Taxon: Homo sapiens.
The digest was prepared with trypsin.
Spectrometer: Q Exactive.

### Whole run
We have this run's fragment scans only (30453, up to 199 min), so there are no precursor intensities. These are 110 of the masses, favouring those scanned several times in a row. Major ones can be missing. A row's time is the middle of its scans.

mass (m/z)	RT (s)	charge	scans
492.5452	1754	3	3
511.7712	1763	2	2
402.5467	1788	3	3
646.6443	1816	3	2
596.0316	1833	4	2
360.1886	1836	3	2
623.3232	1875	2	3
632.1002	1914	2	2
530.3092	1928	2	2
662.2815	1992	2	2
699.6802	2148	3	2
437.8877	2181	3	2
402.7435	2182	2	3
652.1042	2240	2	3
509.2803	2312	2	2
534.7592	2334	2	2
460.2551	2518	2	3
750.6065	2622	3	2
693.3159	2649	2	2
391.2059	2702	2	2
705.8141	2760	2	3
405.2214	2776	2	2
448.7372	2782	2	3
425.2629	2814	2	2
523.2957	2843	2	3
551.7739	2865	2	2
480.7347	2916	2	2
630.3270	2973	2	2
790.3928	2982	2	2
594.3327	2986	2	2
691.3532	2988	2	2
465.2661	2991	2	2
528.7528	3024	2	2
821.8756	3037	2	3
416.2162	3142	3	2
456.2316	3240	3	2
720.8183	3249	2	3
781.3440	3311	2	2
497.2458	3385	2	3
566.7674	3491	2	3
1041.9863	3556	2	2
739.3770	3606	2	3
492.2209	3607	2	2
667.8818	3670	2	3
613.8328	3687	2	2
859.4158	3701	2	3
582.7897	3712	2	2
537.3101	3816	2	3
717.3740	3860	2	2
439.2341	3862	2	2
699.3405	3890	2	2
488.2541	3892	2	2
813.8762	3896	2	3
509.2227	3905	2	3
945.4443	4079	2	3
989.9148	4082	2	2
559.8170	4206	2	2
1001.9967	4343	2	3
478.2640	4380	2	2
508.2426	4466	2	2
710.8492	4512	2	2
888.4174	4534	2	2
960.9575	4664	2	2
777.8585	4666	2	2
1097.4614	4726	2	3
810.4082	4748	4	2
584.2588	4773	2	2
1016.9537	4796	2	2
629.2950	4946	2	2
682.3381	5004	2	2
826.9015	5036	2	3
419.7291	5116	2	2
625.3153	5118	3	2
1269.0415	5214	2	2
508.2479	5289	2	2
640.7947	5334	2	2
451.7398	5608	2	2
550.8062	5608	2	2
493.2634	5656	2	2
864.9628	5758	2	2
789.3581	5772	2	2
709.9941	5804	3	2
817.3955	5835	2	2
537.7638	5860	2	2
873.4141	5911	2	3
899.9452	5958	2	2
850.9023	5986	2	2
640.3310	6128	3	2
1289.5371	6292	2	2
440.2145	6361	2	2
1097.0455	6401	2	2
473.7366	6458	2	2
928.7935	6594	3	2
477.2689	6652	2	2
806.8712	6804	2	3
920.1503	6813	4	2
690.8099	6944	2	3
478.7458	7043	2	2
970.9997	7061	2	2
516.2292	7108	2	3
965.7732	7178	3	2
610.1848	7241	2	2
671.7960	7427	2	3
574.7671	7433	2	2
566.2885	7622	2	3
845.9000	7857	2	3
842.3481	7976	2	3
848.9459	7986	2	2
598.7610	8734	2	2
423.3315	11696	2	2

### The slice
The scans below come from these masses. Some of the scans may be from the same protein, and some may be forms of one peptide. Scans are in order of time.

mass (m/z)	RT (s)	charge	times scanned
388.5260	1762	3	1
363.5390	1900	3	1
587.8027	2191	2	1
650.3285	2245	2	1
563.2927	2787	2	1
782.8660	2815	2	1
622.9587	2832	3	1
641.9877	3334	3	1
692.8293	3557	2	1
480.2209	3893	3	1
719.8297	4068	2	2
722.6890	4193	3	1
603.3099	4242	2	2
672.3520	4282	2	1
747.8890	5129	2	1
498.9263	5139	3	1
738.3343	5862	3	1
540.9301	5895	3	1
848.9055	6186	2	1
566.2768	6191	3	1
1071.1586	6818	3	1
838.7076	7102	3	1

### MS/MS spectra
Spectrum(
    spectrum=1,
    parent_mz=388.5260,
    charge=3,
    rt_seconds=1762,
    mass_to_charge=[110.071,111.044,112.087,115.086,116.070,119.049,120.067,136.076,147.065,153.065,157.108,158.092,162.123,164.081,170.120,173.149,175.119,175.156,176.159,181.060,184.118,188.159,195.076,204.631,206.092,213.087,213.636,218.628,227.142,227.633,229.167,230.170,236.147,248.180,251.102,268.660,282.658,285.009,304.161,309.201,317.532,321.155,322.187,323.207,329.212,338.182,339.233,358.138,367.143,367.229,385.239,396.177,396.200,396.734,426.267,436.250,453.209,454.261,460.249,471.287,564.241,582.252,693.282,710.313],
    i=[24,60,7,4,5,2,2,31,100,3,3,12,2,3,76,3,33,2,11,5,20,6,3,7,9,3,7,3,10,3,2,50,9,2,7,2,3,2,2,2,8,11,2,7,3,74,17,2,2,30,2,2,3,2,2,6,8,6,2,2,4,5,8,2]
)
What each peak is:
mz,ion
338.182,y2
230.170,cleaved tag
175.119,y1
136.076,imm. Y
367.229,b1
110.071,imm. H
184.118,b1^2
339.233,a1
158.092,y1-17
321.155,y2-17
693.282,y5-17
453.209,y3
112.087,imm. R-17
454.261,b2
436.250,b2-18
582.252,y4
564.241,y4-18
227.633,b2^2
282.658,b3-18^2
218.628,b2-18^2
157.108,y1-18
426.267,a2
710.313,y5
Possible identities:
1. [TMT6plex]-HSQEDYR, 99%
Source protein: Inositol 1,4,5-trisphosphate-gated calcium channel ITPR3 (ITPR3, Q14573)

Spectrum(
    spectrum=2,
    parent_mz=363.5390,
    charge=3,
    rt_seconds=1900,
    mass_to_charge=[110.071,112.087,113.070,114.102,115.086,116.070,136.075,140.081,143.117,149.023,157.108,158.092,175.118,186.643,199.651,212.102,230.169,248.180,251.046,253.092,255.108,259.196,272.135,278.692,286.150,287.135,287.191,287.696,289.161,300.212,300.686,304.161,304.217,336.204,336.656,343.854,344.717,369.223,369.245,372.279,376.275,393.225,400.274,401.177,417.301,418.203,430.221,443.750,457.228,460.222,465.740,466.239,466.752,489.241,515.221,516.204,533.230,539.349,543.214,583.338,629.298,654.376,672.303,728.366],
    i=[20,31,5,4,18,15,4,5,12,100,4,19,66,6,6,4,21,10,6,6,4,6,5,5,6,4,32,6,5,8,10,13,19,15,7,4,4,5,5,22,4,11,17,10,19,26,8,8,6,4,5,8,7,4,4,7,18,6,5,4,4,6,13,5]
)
What each peak is:
mz,ion
175.118,y1
287.191,b1
112.087,imm. R-17
418.203,y3
372.279,a2
230.169,cleaved tag
158.092,y1-17
533.230,y4
400.274,b2
336.204,b4^2
672.303,y5-17
304.161,y2
393.225,b5^2
401.177,y3-17
516.204,y4-17
336.656,y5-17^2
259.196,a1
654.376,b4-17
539.349,b3-17
286.150,y2-18
278.692,b3^2
272.135,int(RD)
515.221,y4-18
287.135,y2-17
157.108,y1-18
Possible identities:
1. [TMT6plex]-GIRDNER, 99%
Source protein: Gelsolin (GSN, P06396)

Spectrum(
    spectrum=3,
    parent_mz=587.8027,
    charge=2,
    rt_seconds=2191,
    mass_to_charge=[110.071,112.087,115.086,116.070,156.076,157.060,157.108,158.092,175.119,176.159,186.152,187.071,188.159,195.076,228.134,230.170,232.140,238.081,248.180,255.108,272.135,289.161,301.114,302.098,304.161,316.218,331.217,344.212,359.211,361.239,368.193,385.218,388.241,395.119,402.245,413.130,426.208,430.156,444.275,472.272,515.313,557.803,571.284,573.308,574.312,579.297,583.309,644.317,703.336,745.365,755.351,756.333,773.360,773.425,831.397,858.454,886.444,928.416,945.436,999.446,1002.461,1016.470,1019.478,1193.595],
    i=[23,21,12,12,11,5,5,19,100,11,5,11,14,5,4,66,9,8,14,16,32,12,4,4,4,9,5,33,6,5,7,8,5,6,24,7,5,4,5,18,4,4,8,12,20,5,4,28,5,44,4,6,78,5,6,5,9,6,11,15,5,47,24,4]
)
What each peak is:
mz,ion
175.119,y1
773.360,b5
230.170,cleaved tag
745.365,a5
344.212,b1
272.135,y2-17
644.317,b4
402.245,y3
112.087,imm. R-17
158.092,y1-17
472.272,b2
289.161,y2
187.071,int(GE)
316.218,a1
886.444,b6
385.218,y3-17
571.284,y5-17
756.333,b5-17
831.397,y7
858.454,a6
157.108,y1-18
703.336,y6
444.275,a2
228.134,int(IN)
302.098,int(DGE)
301.114,int(QDG)
755.351,b5-18
430.156,int(QDGE)
Possible identities:
1. [TMT6plex]-NQDGEINR, 99%
Source protein: RING finger protein 214 (RNF214, Q8ND24)

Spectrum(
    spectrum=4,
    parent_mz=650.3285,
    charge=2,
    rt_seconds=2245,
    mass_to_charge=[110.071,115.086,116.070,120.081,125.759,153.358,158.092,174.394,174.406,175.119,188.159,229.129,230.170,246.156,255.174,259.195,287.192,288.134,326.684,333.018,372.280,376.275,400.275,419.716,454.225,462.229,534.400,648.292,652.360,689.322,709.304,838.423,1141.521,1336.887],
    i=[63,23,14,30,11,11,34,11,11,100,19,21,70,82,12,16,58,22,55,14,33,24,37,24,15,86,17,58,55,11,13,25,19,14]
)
What each peak is:
mz,ion
175.119,y1
462.229,y4
246.156,y2
230.170,cleaved tag
110.071,imm. H
648.292,y6
287.192,b1
652.360,b4
400.275,b2
158.092,y1-17
372.280,a2
838.423,b6
419.716,b6^2
229.129,y2-17
259.195,a1
454.225,b7-18^2
Possible identities:
1. [TMT6plex]-GIHDADSEAR, 99%
Source protein: CLIP-associating protein 1 (CLASP1, Q7Z460)

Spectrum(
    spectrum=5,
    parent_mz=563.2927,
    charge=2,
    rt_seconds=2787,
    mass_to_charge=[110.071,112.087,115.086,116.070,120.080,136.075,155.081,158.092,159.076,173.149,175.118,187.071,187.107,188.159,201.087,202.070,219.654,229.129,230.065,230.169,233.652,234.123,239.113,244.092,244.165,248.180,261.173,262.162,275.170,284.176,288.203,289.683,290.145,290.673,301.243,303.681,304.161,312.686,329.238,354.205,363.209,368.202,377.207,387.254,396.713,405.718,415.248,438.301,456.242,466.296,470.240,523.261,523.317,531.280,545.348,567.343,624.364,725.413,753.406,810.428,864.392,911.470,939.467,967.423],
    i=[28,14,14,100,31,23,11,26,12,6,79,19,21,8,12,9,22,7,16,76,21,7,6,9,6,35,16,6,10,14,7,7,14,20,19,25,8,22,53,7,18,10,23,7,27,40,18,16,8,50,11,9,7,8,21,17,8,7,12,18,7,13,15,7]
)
What each peak is:
mz,ion
116.070,y1
230.169,cleaved tag
329.238,b1
466.296,b2
405.718,b6^2
110.071,imm. H
396.713,b6-18^2
303.681,b4-18^2
377.207,b5^2
312.686,b4^2
187.107,y2
301.243,a1
187.071,int(GE)
810.428,b6
567.343,b3
438.301,a2
939.467,b7
911.470,a7
201.087,int(EA)
159.076,int(TG)
753.406,b5
470.240,b7^2
368.202,b5-18^2
244.092,int(GEG)
624.364,b4
725.413,a5
239.113,int(HT)
Possible identities:
1. [TMT6plex]-VHTGEGEAP, 99%
Source protein: Zinc finger and SCAN domain-containing protein 21 (ZSCAN21, Q9Y5A6)

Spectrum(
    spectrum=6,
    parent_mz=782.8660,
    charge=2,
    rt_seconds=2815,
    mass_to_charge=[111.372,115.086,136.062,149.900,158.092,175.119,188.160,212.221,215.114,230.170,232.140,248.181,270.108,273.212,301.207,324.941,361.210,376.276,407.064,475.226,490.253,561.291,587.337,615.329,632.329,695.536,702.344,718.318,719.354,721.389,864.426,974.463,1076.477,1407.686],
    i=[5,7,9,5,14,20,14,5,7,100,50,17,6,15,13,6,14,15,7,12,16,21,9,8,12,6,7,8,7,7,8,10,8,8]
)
What each peak is:
mz,ion
230.170,cleaved tag
232.140,y2
561.291,b3
175.119,y1
490.253,b2
158.092,y1-17
361.210,b1
475.226,y4
632.329,b4
718.318,y6
215.114,y2-17
Possible identities:
1. [TMT6plex]-MEAATNQDQDGR, 98%
Source protein: Volume-regulated anion channel subunit LRRC8D (LRRC8D, Q7L1W4)

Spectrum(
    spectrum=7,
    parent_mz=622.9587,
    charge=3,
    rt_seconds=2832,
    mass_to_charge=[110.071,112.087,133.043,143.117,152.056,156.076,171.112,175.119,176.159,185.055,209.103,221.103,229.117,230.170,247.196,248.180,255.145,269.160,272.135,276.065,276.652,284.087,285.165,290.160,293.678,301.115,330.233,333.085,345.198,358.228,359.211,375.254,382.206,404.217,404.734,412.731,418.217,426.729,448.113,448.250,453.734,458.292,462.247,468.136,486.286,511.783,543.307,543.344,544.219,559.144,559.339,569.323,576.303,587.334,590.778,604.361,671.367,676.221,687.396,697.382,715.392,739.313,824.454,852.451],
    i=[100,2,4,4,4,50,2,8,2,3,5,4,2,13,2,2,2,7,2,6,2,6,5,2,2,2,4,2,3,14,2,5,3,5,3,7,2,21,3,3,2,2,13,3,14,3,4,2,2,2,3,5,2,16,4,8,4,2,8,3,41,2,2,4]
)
What each peak is:
mz,ion
110.071,imm. H
156.076,y1
715.392,b4
426.729,b5^2
587.334,b3
486.286,b2
358.228,b1
230.170,cleaved tag
462.247,b6^2
687.396,a4
269.160,y2
276.065,int(DC[Carbamidomethyl])
209.103,int(HA)
569.323,b3-18
330.233,a1
852.451,b5
143.117,int(AV-28)
133.043,imm. C(cam)
559.339,a3
448.113,int(GDC[Carbamidomethyl]D)
697.382,b4-18
511.783,b7^2
544.219,y4
229.117,int(VE)
171.112,int(AV)
824.454,a5
418.217,b5-17^2
576.303,b8^2
458.292,a2
453.734,b6-17^2
333.085,int(GDC[Carbamidomethyl])
Possible identities:
1. [TMT6plex]-QQTQHAVEGDC[Carbamidomethyl]DIH, 99%
Source protein: Alpha-2-HS-glycoprotein (AHSG, P12763, Bos taurus), a common contaminant

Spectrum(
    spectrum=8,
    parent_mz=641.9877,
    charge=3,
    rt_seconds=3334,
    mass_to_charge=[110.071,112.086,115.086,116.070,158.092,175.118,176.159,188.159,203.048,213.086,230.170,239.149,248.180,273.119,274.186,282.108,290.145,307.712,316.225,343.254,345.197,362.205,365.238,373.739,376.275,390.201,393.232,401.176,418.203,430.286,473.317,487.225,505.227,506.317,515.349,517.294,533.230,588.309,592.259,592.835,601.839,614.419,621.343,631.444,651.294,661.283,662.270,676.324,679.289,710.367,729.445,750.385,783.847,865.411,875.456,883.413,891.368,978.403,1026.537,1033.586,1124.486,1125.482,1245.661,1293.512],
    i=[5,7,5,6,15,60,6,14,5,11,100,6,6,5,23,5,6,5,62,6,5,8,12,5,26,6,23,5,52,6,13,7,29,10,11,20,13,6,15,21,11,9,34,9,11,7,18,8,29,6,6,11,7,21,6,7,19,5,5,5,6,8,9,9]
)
What each peak is:
mz,ion
230.170,cleaved tag
316.225,y3^2
505.227,b2
679.289,b4
376.275,y1
517.294,y7^2
891.368,b6
592.259,b3
515.349,y2-17
651.294,a4
1245.661,y9
614.419,y3-17
631.444,y3
1293.512,b10
362.205,a1
661.283,b4-18
112.086,imm. R-17
710.367,y11^2
390.201,b1
729.445,y4-17
373.739,y4^2
1033.586,y7
307.712,y3-17^2
978.403,b7
Possible identities:
1. [TMT6plex]-C[Carbamidomethyl]DSSPDSAEDVRK[TMT6plex], 99%
Source protein: Alpha-2-HS-glycoprotein (AHSG, P12763, Bos taurus), a common contaminant

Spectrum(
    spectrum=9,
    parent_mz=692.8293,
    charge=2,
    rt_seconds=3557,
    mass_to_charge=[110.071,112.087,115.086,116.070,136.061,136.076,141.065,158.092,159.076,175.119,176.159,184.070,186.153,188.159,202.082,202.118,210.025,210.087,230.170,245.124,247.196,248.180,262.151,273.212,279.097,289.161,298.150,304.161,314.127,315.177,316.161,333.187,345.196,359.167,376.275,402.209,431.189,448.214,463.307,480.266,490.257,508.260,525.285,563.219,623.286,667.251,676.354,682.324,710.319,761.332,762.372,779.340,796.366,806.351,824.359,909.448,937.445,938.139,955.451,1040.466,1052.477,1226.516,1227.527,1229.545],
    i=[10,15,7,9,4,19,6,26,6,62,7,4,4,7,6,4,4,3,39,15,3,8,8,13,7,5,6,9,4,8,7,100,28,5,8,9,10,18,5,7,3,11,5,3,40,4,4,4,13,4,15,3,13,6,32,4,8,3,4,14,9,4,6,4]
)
What each peak is:
mz,ion
333.187,y3
175.119,y1
623.286,b3
230.170,cleaved tag
824.359,b5
345.196,b1
158.092,y1-17
136.076,imm. Y
448.214,y4
762.372,y7
245.124,y2-17
112.087,imm. R-17
1040.466,y9
710.319,b4
796.366,a5
508.260,b2
431.189,y4-17
1052.477,b7
262.151,y2
937.445,b6
315.177,y3-18
316.161,y3-17
480.266,a2
279.097,int(YD)
141.065,int(AS-18)
159.076,int(AS)
806.351,b5-18
202.082,int(SN)
682.324,a4
909.448,a6
184.070,int(SN-18)
Possible identities:
1. [TMT6plex]-DYDSNLN[Deamidated]ASR, 99%
Source protein: Inositol 1,4,5-trisphosphate-gated calcium channel ITPR3 (ITPR3, Q14573)

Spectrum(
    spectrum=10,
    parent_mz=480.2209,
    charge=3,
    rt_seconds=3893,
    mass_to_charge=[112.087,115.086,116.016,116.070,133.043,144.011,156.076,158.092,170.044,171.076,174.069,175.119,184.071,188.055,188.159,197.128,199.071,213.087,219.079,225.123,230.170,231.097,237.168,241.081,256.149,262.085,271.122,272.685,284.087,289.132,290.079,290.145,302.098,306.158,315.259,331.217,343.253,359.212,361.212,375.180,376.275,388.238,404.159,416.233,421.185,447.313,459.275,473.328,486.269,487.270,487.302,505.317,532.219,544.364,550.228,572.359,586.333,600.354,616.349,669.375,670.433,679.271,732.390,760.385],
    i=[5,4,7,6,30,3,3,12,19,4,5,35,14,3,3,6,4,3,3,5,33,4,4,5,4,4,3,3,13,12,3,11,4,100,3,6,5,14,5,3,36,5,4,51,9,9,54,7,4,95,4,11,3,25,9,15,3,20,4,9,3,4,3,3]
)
What each peak is:
mz,ion
306.158,y2
487.270,b3
459.275,a3
416.233,b2
175.119,y1
230.170,cleaved tag
133.043,imm. C(cam)
600.354,b4
572.359,a4
359.212,b1
158.092,y1-17
289.132,y2-17
421.185,y3
550.228,y4
331.217,a1
388.238,a2
112.087,imm. R-17
404.159,y3-17
679.271,y5
262.085,int(C[Carbamidomethyl]E-28)
732.390,a5
290.079,int(C[Carbamidomethyl]E)
760.385,b5
532.219,y4-18
Possible identities:
1. [TMT6plex]-EGALC[Carbamidomethyl]EEN[Deamidated]MR, 99%
Source protein: Elongation factor 2 (EEF2, P13639)

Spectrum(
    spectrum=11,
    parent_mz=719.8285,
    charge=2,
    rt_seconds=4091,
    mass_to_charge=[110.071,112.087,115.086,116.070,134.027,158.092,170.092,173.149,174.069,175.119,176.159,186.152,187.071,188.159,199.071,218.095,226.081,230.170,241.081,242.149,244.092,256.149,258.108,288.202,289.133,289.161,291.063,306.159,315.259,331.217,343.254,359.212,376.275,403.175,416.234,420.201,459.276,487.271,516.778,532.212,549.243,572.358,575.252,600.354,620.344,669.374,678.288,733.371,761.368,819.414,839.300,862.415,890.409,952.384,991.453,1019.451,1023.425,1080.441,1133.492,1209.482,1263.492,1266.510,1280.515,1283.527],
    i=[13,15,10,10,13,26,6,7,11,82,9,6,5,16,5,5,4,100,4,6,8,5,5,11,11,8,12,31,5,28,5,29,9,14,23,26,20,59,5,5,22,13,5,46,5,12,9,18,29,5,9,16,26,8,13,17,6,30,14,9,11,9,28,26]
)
What each peak is: -
Possible identities: unknown

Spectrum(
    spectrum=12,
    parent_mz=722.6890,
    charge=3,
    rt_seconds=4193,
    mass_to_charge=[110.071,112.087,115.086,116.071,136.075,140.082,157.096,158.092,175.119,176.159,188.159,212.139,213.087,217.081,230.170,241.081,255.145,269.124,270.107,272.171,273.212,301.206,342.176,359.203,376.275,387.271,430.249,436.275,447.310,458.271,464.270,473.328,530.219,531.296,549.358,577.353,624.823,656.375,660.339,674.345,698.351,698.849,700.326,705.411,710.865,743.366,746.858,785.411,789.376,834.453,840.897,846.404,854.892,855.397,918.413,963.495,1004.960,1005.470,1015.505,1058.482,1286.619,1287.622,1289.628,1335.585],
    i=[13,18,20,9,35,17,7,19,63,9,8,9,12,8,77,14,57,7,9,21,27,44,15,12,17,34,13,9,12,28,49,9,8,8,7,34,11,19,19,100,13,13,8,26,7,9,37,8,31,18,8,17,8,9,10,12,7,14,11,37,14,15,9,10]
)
What each peak is:
mz,ion
674.345,y6
230.170,cleaved tag
175.119,y1
255.145,y2-17
464.270,b2
301.206,b1
746.858,b10^2
136.075,imm. Y
577.353,b3
789.376,y7
458.271,y4
273.212,a1
705.411,b4
272.171,y2
158.092,y1-17
834.453,b5
112.087,imm. R-17
342.176,y3-17
359.203,y3
963.495,b6
624.823,b8^2
918.413,y8
855.397,b12^2 M+1
436.275,a2
217.081,int(SE)
530.219,int(EREN[Deamidated])
854.892,b12^2
549.358,a3
Possible identities:
1. [TMT6plex]-AYLQEEEREN[Deamidated]SEVSPR, 99%
Source protein: Inositol 1,4,5-trisphosphate-gated calcium channel ITPR3 (ITPR3, Q14573)

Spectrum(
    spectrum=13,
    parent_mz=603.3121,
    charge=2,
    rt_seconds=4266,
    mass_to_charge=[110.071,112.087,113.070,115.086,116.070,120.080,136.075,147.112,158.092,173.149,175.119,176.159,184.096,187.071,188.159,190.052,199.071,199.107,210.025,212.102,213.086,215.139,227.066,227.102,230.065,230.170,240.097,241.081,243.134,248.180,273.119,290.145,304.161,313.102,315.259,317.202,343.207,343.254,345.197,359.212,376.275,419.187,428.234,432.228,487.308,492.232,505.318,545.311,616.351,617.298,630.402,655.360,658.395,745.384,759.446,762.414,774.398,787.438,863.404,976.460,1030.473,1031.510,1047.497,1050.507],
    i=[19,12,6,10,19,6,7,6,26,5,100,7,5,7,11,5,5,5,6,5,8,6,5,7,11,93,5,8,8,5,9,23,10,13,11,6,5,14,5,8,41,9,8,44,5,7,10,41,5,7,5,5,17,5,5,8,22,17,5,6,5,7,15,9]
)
What each peak is:
mz,ion
175.119,y1
230.170,cleaved tag
432.228,b2
545.311,b3
158.092,y1-17
290.145,y2
774.398,y6
658.395,b4
787.438,b5
112.087,imm. R-17
273.119,y2-17
419.187,y3
1031.510,b7
317.202,b1
630.402,a4
759.446,a5
Possible identities:
1. [TMT6plex]-SDLLEEDR, 99%
Source protein: Ras-related protein Rab-24 (RAB24, Q969Q5)

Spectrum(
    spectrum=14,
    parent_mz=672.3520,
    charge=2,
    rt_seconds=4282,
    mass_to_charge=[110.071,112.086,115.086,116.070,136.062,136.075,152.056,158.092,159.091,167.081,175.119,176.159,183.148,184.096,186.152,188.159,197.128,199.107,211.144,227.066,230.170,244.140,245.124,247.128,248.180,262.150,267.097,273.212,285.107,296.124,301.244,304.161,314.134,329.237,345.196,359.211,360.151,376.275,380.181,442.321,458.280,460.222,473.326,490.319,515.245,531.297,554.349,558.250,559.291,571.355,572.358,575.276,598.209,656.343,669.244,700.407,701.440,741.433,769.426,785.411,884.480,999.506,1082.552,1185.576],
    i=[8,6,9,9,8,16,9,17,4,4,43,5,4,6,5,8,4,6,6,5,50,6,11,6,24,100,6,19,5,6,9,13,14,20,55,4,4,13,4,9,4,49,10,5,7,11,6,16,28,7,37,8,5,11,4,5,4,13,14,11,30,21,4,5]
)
What each peak is:
mz,ion
262.150,y2
345.196,b1
230.170,cleaved tag
460.222,b2
175.119,y1
884.480,y8
559.291,b3
999.506,y9
158.092,y1-17
558.250,y5-17
769.426,b5
314.134,int(PTD)
741.433,a5
656.343,b4
245.124,y2-17
785.411,y7
531.297,a3
575.276,y5
296.124,int(PTD-18)
112.086,imm. R-17
211.144,int(PL)
199.107,int(PT)
244.140,y2-18
1082.552,b8
360.151,y3-17
183.148,int(PL-28)
197.128,int(VP)
Possible identities:
1. [TMT6plex]-N[Deamidated]DVPLPTDSR, 99%
Source protein: Junctional adhesion molecule C (JAM3, Q9BX67)

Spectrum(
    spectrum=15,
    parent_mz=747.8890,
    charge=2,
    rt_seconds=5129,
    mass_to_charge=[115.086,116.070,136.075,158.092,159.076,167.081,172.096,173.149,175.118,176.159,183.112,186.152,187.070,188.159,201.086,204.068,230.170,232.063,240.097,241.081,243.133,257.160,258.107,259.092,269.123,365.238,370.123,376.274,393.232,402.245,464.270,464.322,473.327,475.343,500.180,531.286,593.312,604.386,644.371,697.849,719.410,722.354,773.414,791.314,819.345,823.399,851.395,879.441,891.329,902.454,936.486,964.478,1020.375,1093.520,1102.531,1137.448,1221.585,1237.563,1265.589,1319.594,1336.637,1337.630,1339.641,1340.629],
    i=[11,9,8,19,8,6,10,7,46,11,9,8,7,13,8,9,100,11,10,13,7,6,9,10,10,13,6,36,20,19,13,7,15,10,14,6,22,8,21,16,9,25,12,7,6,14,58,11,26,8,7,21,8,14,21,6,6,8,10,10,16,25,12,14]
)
What each peak is:
mz,ion
230.170,cleaved tag
851.395,b5
175.118,y1
722.354,b4
593.312,b3
1102.531,y9
964.478,b6
644.371,y5
393.232,b1
158.092,y1-17
402.245,y3
1093.520,b7
823.399,a5
365.238,a1
464.270,b2
773.414,y6
902.454,y7
136.075,imm. Y
936.486,a6
1221.585,b8
257.160,y2-17
531.286,y4
Possible identities:
1. [TMT6plex]-YAEEELEQVR, 99%
Source protein: Stromal interaction molecule 1 (STIM1, Q13586)

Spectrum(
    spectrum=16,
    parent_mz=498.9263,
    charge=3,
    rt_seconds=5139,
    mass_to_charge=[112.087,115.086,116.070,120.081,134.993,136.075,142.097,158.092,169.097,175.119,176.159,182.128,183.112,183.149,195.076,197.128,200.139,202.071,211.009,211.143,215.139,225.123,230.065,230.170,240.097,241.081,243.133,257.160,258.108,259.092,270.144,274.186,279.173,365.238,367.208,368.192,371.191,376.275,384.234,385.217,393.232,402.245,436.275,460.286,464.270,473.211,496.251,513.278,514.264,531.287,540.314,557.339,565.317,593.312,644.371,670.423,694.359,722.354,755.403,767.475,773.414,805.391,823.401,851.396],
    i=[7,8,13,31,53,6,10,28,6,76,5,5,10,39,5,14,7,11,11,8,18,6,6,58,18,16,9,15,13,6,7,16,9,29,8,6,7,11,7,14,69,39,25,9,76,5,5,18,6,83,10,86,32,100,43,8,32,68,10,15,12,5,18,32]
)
Same neutral mass as scan 15, at another charge and at about the same time. Shared peaks include that scan's b3, b4, b5, y1, y3, y4, y5 and y6.
What each peak is:
mz,ion
593.312,b3
531.287,y4
175.119,y1
464.270,b2
393.232,b1
722.354,b4
230.170,cleaved tag
644.371,y5
402.245,y3
565.317,a3
851.396,b5
694.359,a4
365.238,a1
158.092,y1-17
436.275,a2
513.278,y4-18
215.139,int(EL-28)
823.401,a5
240.097,int(EQ-18)
274.186,y2
241.081,int(EE-18)
257.160,y2-17
385.217,y3-17
258.108,int(EQ)
773.414,y6
755.403,y6-18
243.133,int(EL)
371.191,int(LEQ)
384.234,y3-18
112.087,imm. R-17
136.075,imm. Y
514.264,y4-17
225.123,int(EL-18)
259.092,int(EE)
Possible identities:
1. [TMT6plex]-YAEEELEQVR, 99%
Source protein: Stromal interaction molecule 1 (STIM1, Q13586)

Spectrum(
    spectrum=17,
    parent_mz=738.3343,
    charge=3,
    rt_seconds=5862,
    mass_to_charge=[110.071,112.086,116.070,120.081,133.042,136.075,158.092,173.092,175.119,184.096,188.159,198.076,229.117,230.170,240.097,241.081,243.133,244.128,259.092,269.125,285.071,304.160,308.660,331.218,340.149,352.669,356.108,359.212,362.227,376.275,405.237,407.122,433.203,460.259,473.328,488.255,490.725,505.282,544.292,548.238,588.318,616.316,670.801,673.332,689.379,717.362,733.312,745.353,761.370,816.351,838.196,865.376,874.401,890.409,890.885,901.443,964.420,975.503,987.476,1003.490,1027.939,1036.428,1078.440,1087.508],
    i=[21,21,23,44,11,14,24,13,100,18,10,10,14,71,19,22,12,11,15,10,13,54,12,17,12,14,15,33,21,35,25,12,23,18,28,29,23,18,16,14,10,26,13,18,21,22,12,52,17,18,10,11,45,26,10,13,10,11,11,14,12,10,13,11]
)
What each peak is:
mz,ion
175.119,y1
230.170,cleaved tag
304.160,y2
745.353,b4
874.401,b5
120.081,imm. F
359.212,b1
488.255,b2
616.316,b3
158.092,y1-17
433.203,y3
490.725,y7^2
241.081,int(EE-18)
717.362,a4
112.086,imm. R-17
816.351,y6-17
460.259,a2
331.218,a1
259.092,int(EE)
548.238,y4
352.669,y5^2
1078.440,y8-17
243.133,int(EL)
987.476,b6
890.885,b12^2
588.318,a3
Possible identities:
1. [TMT6plex]-EEQEELMDFERDEER, 99%
Source protein: U4/U6.U5 tri-snRNP-associated protein 1 (SART1, O43290)

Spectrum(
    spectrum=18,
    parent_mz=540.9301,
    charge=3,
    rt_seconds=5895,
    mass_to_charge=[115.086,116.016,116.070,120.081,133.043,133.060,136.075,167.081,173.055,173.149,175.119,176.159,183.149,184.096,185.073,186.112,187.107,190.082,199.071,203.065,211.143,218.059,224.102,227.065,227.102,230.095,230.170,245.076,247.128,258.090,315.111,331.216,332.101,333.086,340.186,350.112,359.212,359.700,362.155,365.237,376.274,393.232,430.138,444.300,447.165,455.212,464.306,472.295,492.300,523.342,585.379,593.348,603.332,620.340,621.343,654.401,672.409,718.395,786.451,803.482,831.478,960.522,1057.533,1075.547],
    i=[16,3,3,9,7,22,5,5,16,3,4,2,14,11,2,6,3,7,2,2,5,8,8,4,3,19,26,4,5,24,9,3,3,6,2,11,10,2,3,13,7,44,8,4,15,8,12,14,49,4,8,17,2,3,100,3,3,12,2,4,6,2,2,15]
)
What each peak is:
mz,ion
621.343,b3
492.300,b2
393.232,b1
230.170,cleaved tag
258.090,int(PC[Carbamidomethyl])
133.060,y1
230.095,int(PC[Carbamidomethyl]-28)
593.348,a3
173.055,y2-17
447.165,y4
1075.547,b7
183.149,int(PI-28)
365.237,a1
464.306,a2
718.395,b4
350.112,y3
315.111,int(PC[Carbamidomethyl]G)
218.059,int(C[Carbamidomethyl]G)
455.212,int(PIED)
430.138,y4-17
190.082,y2
133.043,imm. C(cam)
831.478,b5
333.086,y3-17
136.075,imm. Y
211.143,int(PI)
245.076,int(ED)
803.482,a5
227.065,int(ED-18)
227.102,int(EP)
332.101,y3-18
1057.533,b7-18
603.332,b3-18
340.186,int(EPI)
960.522,b6
Possible identities:
1. [TMT6plex]-YVEPIEDVPC[Carbamidomethyl]GN, 99%
Source protein: Elongation factor 2 (EEF2, P13639)

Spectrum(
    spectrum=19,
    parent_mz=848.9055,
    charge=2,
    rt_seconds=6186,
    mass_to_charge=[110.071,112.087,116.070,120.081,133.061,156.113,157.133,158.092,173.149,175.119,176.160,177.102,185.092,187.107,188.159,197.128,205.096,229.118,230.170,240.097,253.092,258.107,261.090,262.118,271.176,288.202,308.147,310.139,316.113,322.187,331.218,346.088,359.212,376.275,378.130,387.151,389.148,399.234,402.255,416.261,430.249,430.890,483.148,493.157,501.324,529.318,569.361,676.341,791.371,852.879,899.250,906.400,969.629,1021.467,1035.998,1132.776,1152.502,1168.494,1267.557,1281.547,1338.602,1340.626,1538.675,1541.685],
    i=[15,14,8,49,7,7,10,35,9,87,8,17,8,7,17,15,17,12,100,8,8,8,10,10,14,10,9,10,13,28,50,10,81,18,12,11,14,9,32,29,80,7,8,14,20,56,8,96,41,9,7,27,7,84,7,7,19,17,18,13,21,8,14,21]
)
What each peak is:
mz,ion
230.170,cleaved tag
676.341,y5
175.119,y1
1021.467,b7
359.212,b1
430.249,b2
529.318,b3
331.218,a1
120.081,imm. F
791.371,y6
158.092,y1-17
402.255,a2
416.261,y3
906.400,y7
1338.602,y11
501.324,a3
1152.502,b8
1267.557,y10
1168.494,y9
493.157,int(FDDD)
112.087,imm. R-17
389.148,int(MEQ)
271.176,y2-17
1281.547,b9
378.130,int(FDD)
261.090,int(ME)
288.202,y2
346.088,int(DDD)
399.234,y3-17
240.097,int(EQ-18)
258.107,int(EQ)
Possible identities:
1. [TMT6plex]-EAVFDDDMEQLR, 99%
Source protein: CLIP-associating protein 1 (CLASP1, Q7Z460)

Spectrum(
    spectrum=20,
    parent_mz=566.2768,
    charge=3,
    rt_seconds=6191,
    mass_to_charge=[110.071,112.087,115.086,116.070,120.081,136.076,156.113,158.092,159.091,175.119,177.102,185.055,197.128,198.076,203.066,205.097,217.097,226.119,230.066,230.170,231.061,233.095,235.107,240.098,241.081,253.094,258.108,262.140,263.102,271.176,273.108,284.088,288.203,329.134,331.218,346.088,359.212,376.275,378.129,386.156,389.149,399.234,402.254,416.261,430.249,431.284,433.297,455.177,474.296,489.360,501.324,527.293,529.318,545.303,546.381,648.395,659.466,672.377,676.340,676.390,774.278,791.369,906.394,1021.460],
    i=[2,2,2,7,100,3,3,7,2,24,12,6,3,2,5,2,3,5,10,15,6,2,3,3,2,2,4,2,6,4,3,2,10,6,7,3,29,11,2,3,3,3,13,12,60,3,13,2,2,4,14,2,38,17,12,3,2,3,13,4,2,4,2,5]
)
The same neutral mass as scan 19, at another charge and at about the same time. Recurring here: scan 19's b3, b7, y1, y2, y3, y5, y6 and y7.
What each peak is:
mz,ion
120.081,imm. F
430.249,b2
529.318,b3
359.212,b1
175.119,y1
545.303,y4
230.170,cleaved tag
501.324,a3
402.254,a2
676.340,y5
416.261,y3
288.203,y2
331.218,a1
158.092,y1-17
263.102,int(FD)
231.061,int(DD)
1021.460,b7
203.066,int(DD-28)
271.176,y2-17
676.390,b4
791.369,y6
258.108,int(EQ)
399.234,y3-17
240.098,int(EQ-18)
346.088,int(DDD)
235.107,int(FD-28)
648.395,a4
389.149,int(MEQ)
906.394,y7
527.293,y4-18
112.087,imm. R-17
378.129,int(FDD)
Possible identities:
1. [TMT6plex]-EAVFDDDMEQLR, 90%
Source protein: CLIP-associating protein 1 (CLASP1, Q7Z460)

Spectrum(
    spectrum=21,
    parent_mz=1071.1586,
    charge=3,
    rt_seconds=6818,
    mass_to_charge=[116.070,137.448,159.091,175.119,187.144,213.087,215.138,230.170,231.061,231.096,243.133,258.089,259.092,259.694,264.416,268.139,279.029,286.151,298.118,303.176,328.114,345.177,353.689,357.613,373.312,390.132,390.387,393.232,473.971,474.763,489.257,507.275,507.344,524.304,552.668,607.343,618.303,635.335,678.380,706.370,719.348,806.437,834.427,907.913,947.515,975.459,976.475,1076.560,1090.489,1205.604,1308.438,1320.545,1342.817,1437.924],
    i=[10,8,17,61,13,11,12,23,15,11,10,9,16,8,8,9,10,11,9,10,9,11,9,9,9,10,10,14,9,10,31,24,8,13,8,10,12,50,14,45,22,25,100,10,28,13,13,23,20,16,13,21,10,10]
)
What each peak is:
mz,ion
834.427,b5
175.119,y1
635.335,b3
706.370,b4
489.257,y3
947.515,b6
806.437,a5
507.275,b2
230.170,cleaved tag
1076.560,b7
719.348,y5
1320.545,y10
1090.489,y8
159.091,imm. W
259.092,int(EE)
1205.604,b8
231.061,int(DD)
393.232,b1
678.380,a4
187.144,int(TL-28)
975.459,y7
215.138,int(TL)
618.303,y4
213.087,int(ET-18)
231.096,int(ET)
286.151,y2-17
303.176,y2
243.133,int(LE)
607.343,a3
Possible identities:
1. [TMT6plex]-YNQAQLEELDDETLDDDQQTEWQR, 99%
Source protein: Exportin-6 (XPO6, Q96QU8)

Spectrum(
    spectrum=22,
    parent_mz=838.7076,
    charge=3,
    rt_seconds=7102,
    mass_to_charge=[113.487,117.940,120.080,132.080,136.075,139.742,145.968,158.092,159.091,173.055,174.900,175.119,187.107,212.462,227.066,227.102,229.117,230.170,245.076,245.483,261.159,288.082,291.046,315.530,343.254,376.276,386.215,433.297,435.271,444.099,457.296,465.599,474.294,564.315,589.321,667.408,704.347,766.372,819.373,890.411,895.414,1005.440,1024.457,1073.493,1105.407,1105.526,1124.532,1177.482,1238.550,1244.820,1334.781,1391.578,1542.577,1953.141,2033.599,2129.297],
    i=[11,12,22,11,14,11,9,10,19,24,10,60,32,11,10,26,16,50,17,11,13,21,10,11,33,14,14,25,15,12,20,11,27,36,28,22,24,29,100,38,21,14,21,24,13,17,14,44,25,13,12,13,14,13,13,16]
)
What each peak is:
mz,ion
819.373,b5
175.119,y1
230.170,cleaved tag
1177.482,b9
890.411,b6
564.315,y4
343.254,b1
766.372,y6
589.321,b3
474.294,b2
1238.550,y10
704.347,b4
173.055,int(N[Deamidated]G)
120.080,imm. F
288.082,int(N[Deamidated]GD)
895.414,y7
1024.457,y8
245.076,int(DE)
229.117,int(VE)
435.271,y3
1005.440,b7
1391.578,b11
261.159,int(FL)
158.092,y1-17
227.066,int(DE-18)
Possible identities:
1. [TMT6plex]-LMDDDAN[Deamidated]GDVDVEESDEFLR, 99%
Source protein: Stromal interaction molecule 1 (STIM1, Q13586)

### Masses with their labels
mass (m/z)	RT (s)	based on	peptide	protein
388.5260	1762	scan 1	[TMT6plex]-HSQEDYR	ITPR3
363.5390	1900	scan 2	[TMT6plex]-GIRDNER	GSN
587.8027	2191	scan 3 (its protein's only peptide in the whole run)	[TMT6plex]-NQDGEINR	RNF214 (rests on one peptide)
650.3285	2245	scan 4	[TMT6plex]-GIHDADSEAR	CLASP1
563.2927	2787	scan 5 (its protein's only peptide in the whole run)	[TMT6plex]-VHTGEGEAP	ZSCAN21 (rests on one peptide)
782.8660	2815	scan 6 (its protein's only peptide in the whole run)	[TMT6plex]-MEAATNQDQDGR	LRRC8D (rests on one peptide)
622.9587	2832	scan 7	[TMT6plex]-QQTQHAVEGDC[Carbamidomethyl]DIH	AHSG of Bos taurus, a contaminant
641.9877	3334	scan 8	[TMT6plex]-C[Carbamidomethyl]DSSPDSAEDVRK[TMT6plex]	AHSG of Bos taurus, a contaminant
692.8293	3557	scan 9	[TMT6plex]-DYDSNLN[Deamidated]ASR	ITPR3
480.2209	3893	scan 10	[TMT6plex]-EGALC[Carbamidomethyl]EEN[Deamidated]MR	EEF2
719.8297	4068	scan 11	unknown	-
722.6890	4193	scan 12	[TMT6plex]-AYLQEEEREN[Deamidated]SEVSPR	ITPR3
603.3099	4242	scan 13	[TMT6plex]-SDLLEEDR	RAB24
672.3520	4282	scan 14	[TMT6plex]-N[Deamidated]DVPLPTDSR	JAM3
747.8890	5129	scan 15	[TMT6plex]-YAEEELEQVR	STIM1
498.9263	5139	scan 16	[TMT6plex]-YAEEELEQVR	STIM1
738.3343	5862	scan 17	[TMT6plex]-EEQEELMDFERDEER	SART1
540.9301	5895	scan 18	[TMT6plex]-YVEPIEDVPC[Carbamidomethyl]GN	EEF2
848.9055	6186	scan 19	[TMT6plex]-EAVFDDDMEQLR	CLASP1
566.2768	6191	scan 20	[TMT6plex]-EAVFDDDMEQLR	CLASP1
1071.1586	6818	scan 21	[TMT6plex]-YNQAQLEELDDETLDDDQQTEWQR	XPO6
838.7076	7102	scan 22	[TMT6plex]-LMDDDAN[Deamidated]GDVDVEESDEFLR	STIM1

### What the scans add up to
- Scans 1, 9 and 12: 3 peptides of Inositol 1,4,5-trisphosphate-gated calcium channel ITPR3 (ITPR3, Q14573). These scans cover residues 562-568, 814-823 and 2032-2047 of its 2671 residues.
- Scans 4, 19 and 20: 2 peptides of CLIP-associating protein 1 (CLASP1, Q7Z460). These scans cover residues 494-503 and 1283-1294 of its 1538 residues.
- Scans 7 and 8: 2 peptides of Alpha-2-HS-glycoprotein (AHSG, P12763, Bos taurus), a common contaminant. These scans cover residues 104-117 and 132-144 of its 359 residues.
- Scans 10 and 18: 2 peptides of Elongation factor 2 (EEF2, P13639). These scans cover residues 457-468 and 689-698 of its 858 residues.
- Scans 15, 16 and 22: 2 peptides of Stromal interaction molecule 1 (STIM1, Q13586). These scans cover residues 74-93 and 316-325 of its 685 residues.